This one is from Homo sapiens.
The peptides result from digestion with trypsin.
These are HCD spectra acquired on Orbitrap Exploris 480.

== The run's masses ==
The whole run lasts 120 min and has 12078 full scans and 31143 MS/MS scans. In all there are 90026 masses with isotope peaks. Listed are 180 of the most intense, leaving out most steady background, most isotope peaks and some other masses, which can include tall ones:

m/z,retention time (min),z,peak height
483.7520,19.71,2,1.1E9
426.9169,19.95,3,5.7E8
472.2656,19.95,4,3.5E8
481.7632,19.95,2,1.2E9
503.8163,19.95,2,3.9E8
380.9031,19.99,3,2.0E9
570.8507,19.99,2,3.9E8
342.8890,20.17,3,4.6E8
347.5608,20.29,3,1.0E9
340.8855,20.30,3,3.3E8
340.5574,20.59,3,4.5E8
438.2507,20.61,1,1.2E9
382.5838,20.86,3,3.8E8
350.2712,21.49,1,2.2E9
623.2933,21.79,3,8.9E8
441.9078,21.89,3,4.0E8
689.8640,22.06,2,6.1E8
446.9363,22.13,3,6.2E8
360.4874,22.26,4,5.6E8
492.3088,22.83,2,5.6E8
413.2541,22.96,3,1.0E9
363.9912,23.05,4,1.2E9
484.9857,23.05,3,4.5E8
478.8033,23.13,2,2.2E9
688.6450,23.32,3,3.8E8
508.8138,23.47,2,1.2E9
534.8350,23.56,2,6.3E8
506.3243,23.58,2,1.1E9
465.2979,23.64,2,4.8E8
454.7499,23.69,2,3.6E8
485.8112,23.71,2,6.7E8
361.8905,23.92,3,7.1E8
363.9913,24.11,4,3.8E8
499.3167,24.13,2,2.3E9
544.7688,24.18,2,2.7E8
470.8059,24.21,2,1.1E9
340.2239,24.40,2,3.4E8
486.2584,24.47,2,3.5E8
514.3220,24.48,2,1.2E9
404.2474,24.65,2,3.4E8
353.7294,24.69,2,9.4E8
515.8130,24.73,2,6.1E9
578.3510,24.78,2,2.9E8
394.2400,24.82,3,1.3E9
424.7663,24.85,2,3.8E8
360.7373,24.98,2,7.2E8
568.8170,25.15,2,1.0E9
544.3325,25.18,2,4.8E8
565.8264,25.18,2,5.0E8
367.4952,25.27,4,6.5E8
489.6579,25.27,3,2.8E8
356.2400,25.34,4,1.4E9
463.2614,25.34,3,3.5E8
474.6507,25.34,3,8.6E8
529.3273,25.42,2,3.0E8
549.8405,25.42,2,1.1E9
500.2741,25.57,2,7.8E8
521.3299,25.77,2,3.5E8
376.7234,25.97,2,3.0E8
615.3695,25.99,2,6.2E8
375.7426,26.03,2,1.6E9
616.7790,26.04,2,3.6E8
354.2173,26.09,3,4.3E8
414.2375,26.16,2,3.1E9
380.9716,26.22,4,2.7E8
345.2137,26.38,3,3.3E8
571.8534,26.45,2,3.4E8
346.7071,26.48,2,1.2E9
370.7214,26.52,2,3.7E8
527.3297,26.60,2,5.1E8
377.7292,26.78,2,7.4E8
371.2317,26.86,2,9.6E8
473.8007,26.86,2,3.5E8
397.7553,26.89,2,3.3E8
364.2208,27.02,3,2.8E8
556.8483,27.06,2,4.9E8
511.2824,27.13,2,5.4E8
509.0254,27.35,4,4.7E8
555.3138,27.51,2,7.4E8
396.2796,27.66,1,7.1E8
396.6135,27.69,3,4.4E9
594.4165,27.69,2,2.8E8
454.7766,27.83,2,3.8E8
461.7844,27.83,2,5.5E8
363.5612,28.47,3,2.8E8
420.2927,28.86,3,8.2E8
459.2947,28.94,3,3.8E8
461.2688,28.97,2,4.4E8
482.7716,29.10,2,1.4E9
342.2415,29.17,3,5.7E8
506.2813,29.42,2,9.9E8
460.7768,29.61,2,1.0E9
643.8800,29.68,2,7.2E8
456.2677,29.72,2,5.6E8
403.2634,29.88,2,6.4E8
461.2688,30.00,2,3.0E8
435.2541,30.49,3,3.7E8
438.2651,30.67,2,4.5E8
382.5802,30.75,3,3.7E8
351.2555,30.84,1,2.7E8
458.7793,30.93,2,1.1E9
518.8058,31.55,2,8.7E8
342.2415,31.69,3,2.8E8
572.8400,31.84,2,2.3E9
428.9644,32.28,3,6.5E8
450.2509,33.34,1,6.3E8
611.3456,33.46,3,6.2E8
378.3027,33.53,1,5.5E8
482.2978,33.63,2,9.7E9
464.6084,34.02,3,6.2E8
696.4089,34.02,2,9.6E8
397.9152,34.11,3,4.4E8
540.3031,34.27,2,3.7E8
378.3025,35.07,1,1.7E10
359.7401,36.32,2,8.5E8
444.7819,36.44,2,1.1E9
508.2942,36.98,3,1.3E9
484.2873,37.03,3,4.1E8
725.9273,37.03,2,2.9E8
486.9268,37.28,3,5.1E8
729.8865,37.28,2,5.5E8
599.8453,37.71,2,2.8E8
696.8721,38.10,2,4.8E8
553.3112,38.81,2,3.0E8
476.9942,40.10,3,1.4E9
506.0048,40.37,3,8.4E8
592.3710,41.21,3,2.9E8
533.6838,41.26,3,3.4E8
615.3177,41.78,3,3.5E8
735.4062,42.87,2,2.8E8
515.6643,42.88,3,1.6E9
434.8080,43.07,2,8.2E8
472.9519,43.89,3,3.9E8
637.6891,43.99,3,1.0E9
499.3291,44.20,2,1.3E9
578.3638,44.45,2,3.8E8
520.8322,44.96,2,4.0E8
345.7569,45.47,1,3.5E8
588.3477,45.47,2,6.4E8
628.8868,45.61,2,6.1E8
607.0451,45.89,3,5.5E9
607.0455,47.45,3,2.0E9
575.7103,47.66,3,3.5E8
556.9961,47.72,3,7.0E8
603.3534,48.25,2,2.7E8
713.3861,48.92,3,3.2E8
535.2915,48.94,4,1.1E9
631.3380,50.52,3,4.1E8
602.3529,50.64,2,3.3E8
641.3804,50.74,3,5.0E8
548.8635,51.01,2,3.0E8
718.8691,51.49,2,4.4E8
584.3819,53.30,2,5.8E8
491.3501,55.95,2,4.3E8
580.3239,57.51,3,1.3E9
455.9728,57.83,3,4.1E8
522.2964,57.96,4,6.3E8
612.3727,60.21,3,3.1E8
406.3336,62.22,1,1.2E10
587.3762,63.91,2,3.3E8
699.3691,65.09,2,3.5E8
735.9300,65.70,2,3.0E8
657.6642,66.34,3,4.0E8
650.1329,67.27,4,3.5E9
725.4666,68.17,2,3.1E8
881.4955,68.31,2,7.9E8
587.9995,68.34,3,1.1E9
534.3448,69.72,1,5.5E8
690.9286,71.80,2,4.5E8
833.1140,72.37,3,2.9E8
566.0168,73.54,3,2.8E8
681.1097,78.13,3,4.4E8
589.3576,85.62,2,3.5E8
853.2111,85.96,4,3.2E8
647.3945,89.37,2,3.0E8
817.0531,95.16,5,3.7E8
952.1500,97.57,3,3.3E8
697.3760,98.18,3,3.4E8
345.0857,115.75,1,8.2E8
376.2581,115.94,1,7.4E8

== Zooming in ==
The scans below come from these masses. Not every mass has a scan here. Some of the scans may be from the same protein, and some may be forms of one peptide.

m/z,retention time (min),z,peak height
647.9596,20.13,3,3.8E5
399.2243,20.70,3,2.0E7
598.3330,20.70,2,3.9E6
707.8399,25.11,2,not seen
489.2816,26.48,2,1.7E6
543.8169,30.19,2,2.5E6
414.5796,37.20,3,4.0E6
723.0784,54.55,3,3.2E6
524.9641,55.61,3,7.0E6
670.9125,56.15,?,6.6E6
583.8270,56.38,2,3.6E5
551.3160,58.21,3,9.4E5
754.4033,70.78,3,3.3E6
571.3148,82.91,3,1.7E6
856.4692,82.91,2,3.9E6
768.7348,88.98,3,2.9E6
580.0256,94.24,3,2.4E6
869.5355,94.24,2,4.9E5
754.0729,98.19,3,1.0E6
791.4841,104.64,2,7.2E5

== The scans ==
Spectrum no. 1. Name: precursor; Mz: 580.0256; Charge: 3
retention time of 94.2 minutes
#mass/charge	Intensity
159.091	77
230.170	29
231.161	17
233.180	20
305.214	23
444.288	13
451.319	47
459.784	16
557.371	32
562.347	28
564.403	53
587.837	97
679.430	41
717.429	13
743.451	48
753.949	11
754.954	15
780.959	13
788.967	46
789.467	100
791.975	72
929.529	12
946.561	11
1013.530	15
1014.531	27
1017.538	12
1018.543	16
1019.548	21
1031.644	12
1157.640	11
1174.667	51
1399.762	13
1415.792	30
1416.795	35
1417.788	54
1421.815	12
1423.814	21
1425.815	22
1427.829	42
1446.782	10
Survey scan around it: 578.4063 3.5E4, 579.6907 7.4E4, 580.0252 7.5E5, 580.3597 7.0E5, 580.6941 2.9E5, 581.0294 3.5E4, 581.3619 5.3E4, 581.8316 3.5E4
Best match: (tmtpro)-RLWWLDLK(tmtpro)
Estimated confidence: 0.99
Fragment annotation: immonium W 159.091, b1^2 231.161, whole tag 305.214, y1 451.319, b2-NH3 557.371, y2 564.403, b6^2 587.837, y3 679.430, b3-NH3 743.451, b4-NH3 929.529, b4 946.561, b6-NH3 1157.640, b6 1174.667

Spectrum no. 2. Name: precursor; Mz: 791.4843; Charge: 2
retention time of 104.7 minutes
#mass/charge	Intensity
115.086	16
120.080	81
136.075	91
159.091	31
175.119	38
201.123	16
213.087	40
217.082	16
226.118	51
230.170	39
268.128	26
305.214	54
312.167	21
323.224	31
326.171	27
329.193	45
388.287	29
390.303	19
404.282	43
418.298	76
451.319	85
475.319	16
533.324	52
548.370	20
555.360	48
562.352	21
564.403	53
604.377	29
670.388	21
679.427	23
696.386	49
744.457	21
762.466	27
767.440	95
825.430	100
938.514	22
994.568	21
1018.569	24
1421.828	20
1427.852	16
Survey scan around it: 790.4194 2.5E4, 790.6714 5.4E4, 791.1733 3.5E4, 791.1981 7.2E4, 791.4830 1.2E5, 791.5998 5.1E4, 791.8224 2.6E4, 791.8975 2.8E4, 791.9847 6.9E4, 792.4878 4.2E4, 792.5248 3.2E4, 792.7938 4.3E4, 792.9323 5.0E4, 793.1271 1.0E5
Compared with scan 1, this peptide measures about 156.10 Da lighter. Shared peaks include that scan's y1, y2 and y3. Shifted by that mass: that scan's b6 to 1018.569 (b5 here).
Best match: (tmtpro)-LWWLDLK(tmtpro)
Estimated confidence: 0.95
Fragment annotation: immonium W 159.091, whole tag 305.214, a1 390.303, b1 418.298, y1 451.319, y2 564.403, b2 604.377, y3 679.427, a3 762.466, b5 1018.569

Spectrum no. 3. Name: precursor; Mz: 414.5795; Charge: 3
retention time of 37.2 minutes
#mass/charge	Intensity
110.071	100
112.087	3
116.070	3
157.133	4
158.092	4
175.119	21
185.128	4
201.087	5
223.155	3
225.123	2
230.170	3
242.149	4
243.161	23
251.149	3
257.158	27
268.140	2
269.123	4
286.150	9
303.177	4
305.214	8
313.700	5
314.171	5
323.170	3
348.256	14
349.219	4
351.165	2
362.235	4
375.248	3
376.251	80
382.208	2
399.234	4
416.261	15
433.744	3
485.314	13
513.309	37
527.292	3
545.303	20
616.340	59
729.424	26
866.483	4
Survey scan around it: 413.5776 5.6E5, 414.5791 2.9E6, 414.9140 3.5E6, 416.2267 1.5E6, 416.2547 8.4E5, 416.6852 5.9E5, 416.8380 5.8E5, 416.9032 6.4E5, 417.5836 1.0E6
Best match: (tmtpro)-AHLAELQR
Estimated confidence: 0.99
Fragment annotation: immonium H 110.071, immonium R-NH3 112.087, internal LA-CO 157.133, y1-NH3 158.092, y1 175.119, internal LA 185.128, internal AE 201.087, internal HL-CO 223.155, internal LQ 242.149, internal HL 251.149, b2^2 257.158, y2-NH3 286.150, y2 303.177, whole tag 305.214, b3^2 313.700, internal LAE 314.171, a1 348.256, b4^2 349.219, b1 376.251, y3-NH3 399.234, y3 416.261, y7^2 433.744, a2 485.314, b2 513.309, y4-H2O 527.292, y4 545.303, y5 616.340, y6 729.424, y7 866.483

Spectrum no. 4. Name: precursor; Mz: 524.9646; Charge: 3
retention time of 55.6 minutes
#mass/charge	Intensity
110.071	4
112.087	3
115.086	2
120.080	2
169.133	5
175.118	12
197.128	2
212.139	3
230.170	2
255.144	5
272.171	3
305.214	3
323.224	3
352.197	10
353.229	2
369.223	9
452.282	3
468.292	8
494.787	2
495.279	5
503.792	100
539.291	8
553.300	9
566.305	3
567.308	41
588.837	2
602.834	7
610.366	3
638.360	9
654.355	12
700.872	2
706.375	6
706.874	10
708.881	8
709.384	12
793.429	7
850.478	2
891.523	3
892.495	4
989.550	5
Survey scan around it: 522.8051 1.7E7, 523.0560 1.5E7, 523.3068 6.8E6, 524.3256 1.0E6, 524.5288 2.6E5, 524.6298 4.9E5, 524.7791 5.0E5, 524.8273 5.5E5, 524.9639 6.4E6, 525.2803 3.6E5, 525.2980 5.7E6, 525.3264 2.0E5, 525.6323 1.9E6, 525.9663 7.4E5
Best match: (tmtpro)-FDPVRGEVPPR
Estimated confidence: 0.99
Fragment annotation: immonium R-NH3 112.087, immonium F 120.080, internal PV-CO 169.133, y1 175.118, internal PV 197.128, y2-NH3 255.144, y2 272.171, whole tag 305.214, y3-NH3 352.197, internal PVR 353.229, y3 369.223, b1 452.282, y4 468.292, y9-H2O^2 494.787, y9-NH3^2 495.279, y9^2 503.792, internal PVRGE 539.291, b7^2 553.300, b2 567.308, b8^2 602.834, internal PVRGEV 638.360, y6 654.355, y7-NH3 793.429, y8-NH3 892.495, y9-NH3 989.550

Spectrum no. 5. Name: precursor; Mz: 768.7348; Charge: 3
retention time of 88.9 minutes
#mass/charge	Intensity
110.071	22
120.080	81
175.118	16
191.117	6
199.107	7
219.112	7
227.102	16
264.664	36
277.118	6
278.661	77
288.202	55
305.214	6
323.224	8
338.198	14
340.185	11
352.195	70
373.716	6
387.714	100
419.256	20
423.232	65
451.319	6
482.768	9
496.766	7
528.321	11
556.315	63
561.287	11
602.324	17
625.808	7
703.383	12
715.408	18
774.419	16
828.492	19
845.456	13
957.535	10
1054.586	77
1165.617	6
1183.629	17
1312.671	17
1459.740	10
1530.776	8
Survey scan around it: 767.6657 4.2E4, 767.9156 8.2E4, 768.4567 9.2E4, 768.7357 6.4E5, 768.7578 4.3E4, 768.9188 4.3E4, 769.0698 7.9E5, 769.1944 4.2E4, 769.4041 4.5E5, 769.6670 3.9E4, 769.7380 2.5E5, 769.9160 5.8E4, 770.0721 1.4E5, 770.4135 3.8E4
Best match: (tmtpro)-GGHFAAFEEPELLAQDIR
Estimated confidence: 0.99
Fragment annotation: immonium H 110.071, immonium F 120.080, y1 175.118, internal FA-CO 191.117, internal EP-CO 199.107, internal FA 219.112, internal EP 227.102, internal FE 277.118, b3^2 278.661, y2 288.202, whole tag 305.214, internal PEL 340.185, b4^2 352.195, b5^2 387.714, b2 419.256, b6^2 423.232, b7^2 496.766, a3 528.321, b3 556.315, b8^2 561.287, y5 602.324, b9^2 625.808, b4 703.383, y6 715.408, b5 774.419, y7 828.492, b6 845.456, y8 957.535, y9 1054.586, y10-H2O 1165.617, y10 1183.629, y11 1312.671, y12 1459.740, y13 1530.776

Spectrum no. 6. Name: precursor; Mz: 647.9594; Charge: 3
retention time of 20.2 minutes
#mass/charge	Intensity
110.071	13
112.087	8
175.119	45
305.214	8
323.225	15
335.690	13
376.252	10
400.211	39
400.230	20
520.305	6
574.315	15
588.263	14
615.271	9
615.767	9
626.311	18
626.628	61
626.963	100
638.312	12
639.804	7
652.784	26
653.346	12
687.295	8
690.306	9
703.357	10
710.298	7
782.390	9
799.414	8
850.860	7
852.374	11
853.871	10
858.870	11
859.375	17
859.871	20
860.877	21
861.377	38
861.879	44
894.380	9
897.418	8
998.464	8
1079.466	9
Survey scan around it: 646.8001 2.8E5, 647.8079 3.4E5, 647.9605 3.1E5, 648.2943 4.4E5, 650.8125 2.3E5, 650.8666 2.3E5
Best match: (tmtpro)-AM(ox)DEC(cam)TDEGGRPQR
Estimated confidence: 0.99
Fragment annotation: immonium R-NH3 112.087, y1 175.119, whole tag 305.214, y6^2 335.690, b1 376.252, y7^2 400.211, y3 400.230, b3-CH4SO 574.315, y10^2 588.263, parent-CH4SO^3 626.628, parent-CH4SO^3+i 626.963, b3 638.312, y11^2 652.784, y6-NH3 653.346, b4-CH4SO 703.357, y12^2 710.298, y7-NH3 782.390, y7 799.414, y8-NH3 897.418, y9-NH3 998.464, b7-CH4SO 1079.466

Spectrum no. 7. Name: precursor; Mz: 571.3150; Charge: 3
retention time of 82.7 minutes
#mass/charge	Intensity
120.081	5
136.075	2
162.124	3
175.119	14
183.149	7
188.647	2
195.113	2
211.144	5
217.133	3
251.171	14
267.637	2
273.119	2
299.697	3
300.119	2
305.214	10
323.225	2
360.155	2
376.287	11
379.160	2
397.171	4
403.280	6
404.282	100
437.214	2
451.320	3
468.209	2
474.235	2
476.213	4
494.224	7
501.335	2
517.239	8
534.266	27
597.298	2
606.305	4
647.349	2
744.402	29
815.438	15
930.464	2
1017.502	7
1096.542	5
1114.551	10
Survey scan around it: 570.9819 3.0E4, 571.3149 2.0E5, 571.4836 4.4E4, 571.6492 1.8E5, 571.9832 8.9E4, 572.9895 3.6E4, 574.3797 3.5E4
Best match: (tmtpro)-VPPPSDAPLPFDR
Estimated confidence: 0.99
Fragment annotation: immonium F 120.081, y1 175.119, internal PL-CO 183.149, internal PP 195.113, internal PL 211.144, y4^2 267.637, y2-NH3 273.119, internal PSD 300.119, whole tag 305.214, internal PFD 360.155, a1 376.287, internal PPSD 397.171, b1 404.282, y3 437.214, internal PPSDA 468.209, internal PPPSD 494.224, b2 501.335, y4-NH3 517.239, y4 534.266, y11-H2O^2 597.298, y11^2 606.305, y5 647.349, y6 744.402, y7 815.438, y8 930.464, y9 1017.502, y10-H2O 1096.542, y10 1114.551

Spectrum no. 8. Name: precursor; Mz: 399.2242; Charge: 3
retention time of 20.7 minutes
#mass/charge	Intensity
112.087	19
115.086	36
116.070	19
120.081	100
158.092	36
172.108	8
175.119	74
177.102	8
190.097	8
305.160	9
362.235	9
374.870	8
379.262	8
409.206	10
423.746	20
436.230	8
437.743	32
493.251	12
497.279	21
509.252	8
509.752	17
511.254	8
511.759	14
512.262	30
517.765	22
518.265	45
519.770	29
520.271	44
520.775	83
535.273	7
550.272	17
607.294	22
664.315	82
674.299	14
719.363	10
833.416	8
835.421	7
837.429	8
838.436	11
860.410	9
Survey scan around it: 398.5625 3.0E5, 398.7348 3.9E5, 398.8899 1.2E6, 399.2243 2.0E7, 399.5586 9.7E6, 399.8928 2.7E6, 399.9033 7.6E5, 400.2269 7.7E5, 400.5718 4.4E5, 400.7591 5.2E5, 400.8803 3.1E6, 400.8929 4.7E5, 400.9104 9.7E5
Best match: (tmtpro)-GR(me)GGGGGGFR
Estimated confidence: 0.90
Fragment annotation: immonium R-NH3 112.087, immonium F 120.081, y1-NH3 158.092, y1 175.119, y2-NH3 305.160, b1 362.235, y9-NH3^2 409.206, y4 436.230, b8^2 437.743, y5 493.251, y6 550.272, y7 607.294, y8 664.315

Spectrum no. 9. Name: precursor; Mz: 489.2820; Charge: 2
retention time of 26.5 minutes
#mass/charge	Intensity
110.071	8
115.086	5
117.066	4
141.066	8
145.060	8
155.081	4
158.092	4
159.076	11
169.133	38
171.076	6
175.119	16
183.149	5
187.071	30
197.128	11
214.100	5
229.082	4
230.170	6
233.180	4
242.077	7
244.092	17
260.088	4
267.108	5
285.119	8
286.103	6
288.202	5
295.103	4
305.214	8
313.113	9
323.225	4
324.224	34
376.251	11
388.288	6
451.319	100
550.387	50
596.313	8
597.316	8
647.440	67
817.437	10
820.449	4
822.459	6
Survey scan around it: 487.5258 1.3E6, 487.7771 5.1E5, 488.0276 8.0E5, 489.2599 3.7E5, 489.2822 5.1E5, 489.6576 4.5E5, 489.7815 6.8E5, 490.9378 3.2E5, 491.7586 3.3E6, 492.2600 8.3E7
Best match: ADGSPVK(tmtpro)
Estimated confidence: 0.98
Fragment annotation: internal GS-CO 117.066, internal GS 145.060, a2 159.076, internal PV-CO 169.133, b2 187.071, internal PV 197.128, internal DGS-H2O 242.077, b3 244.092, internal DGS 260.088, whole tag 305.214, b4-H2O 313.113, y1 451.319, y2 550.387, y3 647.440

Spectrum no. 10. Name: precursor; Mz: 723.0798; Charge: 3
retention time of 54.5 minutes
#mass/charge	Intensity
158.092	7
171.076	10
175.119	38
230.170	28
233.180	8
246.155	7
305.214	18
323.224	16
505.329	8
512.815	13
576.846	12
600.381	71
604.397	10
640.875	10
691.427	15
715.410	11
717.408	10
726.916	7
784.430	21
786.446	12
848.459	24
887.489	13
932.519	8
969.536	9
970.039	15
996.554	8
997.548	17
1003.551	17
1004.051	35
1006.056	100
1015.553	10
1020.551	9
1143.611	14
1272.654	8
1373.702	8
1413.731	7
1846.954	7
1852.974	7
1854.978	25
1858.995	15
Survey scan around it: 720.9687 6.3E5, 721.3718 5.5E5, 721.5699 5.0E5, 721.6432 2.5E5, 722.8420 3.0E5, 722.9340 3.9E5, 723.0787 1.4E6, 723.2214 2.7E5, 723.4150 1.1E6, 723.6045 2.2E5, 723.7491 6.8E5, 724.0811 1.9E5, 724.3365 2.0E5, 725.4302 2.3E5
Best match: (tmtpro)-GK(tmtpro)TEQQTADQLLAR
Estimated confidence: 0.99
Fragment annotation: y1-NH3 158.092, y1 175.119, y2 246.155, whole tag 305.214, b4^2 512.815, b5^2 576.846, y5 600.381, b6^2 640.875, y6 715.410, parent-NH3^3 717.408, b8^2 726.916, b9^2 784.430, y7 786.446, b10^2 848.459, y8 887.489, y9-H2O 997.548, y9 1015.553, y10 1143.611, y11 1272.654, y12 1373.702

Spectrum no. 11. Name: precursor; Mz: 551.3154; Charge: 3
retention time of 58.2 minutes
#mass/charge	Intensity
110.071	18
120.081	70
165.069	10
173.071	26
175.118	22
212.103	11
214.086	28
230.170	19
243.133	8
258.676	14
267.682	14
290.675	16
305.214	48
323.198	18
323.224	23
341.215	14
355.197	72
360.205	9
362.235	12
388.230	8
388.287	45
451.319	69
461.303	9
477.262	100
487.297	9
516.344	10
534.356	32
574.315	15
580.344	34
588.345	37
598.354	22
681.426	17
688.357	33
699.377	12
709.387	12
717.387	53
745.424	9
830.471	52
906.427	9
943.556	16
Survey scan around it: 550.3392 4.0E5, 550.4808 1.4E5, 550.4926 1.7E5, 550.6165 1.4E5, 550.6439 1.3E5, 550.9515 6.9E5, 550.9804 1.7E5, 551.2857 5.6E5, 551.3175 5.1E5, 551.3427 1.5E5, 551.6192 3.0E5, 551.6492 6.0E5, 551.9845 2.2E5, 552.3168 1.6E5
Best match: (tmtpro)-GFAERIRPM(ox)VR
Estimated confidence: 0.30
Fragment annotation: immonium F 120.081, y1 175.118, whole tag 305.214, b1 362.235, b3 580.344, b4 709.387, y7 943.556

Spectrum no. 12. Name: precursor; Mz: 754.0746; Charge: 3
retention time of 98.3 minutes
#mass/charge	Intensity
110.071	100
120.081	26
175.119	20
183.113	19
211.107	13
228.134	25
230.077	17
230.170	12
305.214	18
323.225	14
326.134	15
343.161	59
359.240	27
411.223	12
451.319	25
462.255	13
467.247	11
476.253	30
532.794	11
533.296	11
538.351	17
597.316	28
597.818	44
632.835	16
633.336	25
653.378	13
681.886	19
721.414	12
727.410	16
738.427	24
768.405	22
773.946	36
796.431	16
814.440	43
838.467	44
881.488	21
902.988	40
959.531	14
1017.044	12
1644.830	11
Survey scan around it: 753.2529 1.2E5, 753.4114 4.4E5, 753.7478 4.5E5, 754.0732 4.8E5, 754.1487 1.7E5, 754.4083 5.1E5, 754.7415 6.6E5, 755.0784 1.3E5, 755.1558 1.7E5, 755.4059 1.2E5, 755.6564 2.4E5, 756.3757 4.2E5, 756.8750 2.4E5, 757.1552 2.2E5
Best match: LNDLEEALQQAK(tmtpro)EDLAR
Estimated confidence: 0.99
Fragment annotation: y1 175.119, b2-NH3 211.107, b2 228.134, whole tag 305.214, b3-NH3 326.134, b3 343.161, y3 359.240, y9^2 681.886, y10^2 738.427, y11^2 773.946, y12^2 838.467, y13^2 902.988, y14^2 959.531, y15^2 1017.044

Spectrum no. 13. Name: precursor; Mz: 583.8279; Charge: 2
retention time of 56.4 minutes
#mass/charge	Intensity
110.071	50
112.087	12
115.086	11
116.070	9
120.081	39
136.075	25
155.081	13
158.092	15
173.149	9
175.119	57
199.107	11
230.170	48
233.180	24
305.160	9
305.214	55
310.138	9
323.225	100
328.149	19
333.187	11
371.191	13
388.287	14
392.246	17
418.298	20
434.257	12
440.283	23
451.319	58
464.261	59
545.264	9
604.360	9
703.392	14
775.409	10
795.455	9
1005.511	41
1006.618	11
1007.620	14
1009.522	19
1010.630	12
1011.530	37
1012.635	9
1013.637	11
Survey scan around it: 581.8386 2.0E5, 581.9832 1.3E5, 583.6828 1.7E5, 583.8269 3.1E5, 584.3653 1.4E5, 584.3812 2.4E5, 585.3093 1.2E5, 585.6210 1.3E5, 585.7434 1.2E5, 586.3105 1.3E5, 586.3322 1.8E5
Best match: (tmtpro)-SPVDAAFR
Estimated confidence: 0.50
Fragment annotation: immonium R-NH3 112.087, immonium F 120.081, y1-NH3 158.092, y1 175.119, y2-NH3 305.160, whole tag 305.214, b1 392.246, y4 464.261, b4 703.392, y7 775.409

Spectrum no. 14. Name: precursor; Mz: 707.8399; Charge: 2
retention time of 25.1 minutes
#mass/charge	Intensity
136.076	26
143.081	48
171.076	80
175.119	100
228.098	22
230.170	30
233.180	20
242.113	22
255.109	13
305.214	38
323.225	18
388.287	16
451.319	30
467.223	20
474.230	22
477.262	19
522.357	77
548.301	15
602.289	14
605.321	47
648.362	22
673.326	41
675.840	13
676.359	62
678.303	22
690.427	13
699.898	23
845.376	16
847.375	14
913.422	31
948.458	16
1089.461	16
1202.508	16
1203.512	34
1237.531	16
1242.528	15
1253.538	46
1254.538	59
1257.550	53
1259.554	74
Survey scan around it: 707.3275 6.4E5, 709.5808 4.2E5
Best match: (tmtpro)-QEQEEYER
Estimated confidence: 0.90
Fragment annotation: immonium Y 136.076, y1 175.119, whole tag 305.214, y3 467.223, b5 948.458

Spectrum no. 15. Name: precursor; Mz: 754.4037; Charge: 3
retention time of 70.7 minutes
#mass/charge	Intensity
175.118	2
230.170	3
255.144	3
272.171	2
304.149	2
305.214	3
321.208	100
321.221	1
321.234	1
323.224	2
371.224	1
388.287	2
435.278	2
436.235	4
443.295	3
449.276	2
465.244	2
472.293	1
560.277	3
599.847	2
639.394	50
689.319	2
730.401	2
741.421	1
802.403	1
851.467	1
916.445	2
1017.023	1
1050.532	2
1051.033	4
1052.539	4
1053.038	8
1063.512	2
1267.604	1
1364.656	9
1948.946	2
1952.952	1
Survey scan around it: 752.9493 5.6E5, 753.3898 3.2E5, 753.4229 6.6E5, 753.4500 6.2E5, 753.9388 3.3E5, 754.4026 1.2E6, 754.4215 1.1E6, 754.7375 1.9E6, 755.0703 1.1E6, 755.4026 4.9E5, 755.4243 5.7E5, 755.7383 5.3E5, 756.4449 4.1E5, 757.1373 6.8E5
Best match: (tmtpro)-C(cam)K(tmtpro)PGFFNLESSNPR
Estimated confidence: 0.99
Fragment annotation: y1 175.118, y2-NH3 255.144, y2 272.171, whole tag 305.214, b2^2 449.276, b1 465.244, y5 560.277, b5^2 599.847, y6 689.319, b7^2 730.401, y7 802.403, b9^2 851.467, y8 916.445, y9 1063.512, y11 1267.604, y12 1364.656

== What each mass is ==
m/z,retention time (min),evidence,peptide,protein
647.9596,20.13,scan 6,(tmtpro)-AM(ox)DEC(cam)TDEGGRPQR,LAMC1
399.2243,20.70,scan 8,(tmtpro)-GR(me)GGGGGGFR,"KRT2 (or a close relative), a contaminant"
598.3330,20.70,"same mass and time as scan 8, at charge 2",(tmtpro)-GR(me)GGGGGGFR,"KRT2 (or a close relative), a contaminant"
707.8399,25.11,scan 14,(tmtpro)-QEQEEYER,MYO1G
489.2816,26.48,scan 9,ADGSPVK(tmtpro),Immunoglobulin lambda-1 light chain (P0DOX8) (or a close relative)
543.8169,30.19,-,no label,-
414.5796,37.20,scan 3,(tmtpro)-AHLAELQR,MYO1G
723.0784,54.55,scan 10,(tmtpro)-GK(tmtpro)TEQQTADQLLAR,LAMC1
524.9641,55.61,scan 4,(tmtpro)-FDPVRGEVPPR,HPX
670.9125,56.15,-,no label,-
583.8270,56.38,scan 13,(tmtpro)-SPVDAAFR (only a guess),"HPX, if the peptide is right"
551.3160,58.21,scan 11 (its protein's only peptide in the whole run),(tmtpro)-GFAERIRPM(ox)VR (only a guess),"ADSS1, if the peptide is right (rests on one peptide)"
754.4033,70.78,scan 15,(tmtpro)-C(cam)K(tmtpro)PGFFNLESSNPR,LAMC1
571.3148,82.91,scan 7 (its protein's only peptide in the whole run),(tmtpro)-VPPPSDAPLPFDR,C1QTNF5 (rests on one peptide)
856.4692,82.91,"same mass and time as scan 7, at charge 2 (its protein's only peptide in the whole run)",(tmtpro)-VPPPSDAPLPFDR,C1QTNF5 (rests on one peptide)
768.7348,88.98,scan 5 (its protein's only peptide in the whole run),(tmtpro)-GGHFAAFEEPELLAQDIR,EPHX1 (rests on one peptide)
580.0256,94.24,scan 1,(tmtpro)-RLWWLDLK(tmtpro),HPX
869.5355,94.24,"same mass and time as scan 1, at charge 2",(tmtpro)-RLWWLDLK(tmtpro),HPX
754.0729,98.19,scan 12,LNDLEEALQQAK(tmtpro)EDLAR,"KRT2 (or a close relative), a contaminant"
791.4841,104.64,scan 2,(tmtpro)-LWWLDLK(tmtpro),HPX

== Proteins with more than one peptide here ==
- Scans 1, 2 and 4: 3 peptides of Hemopexin (HPX, P02790). These scans cover residues 209-219 and 379-386 of its 462 residues. Scan 13 may belong here too.
- Scans 3 and 14: 2 peptides of Unconventional myosin-Ig (MYO1G, B0I1T2). These scans cover residues 430-437 and 750-757 of its 1018 residues.
- Scans 6, 10 and 15: 3 peptides of Laminin subunit gamma-1 (LAMC1, P11047). These scans cover residues 36-49, 477-490 and 1328-1341 of its 1609 residues.
- Scans 8 and 12: 2 peptides of Keratin, type II cytoskeletal 2 epidermal (KRT2, P35908), a common contaminant. These scans cover residues 11-20 and 442-458 of its 639 residues. 1 of the peptides could also come from a close relative.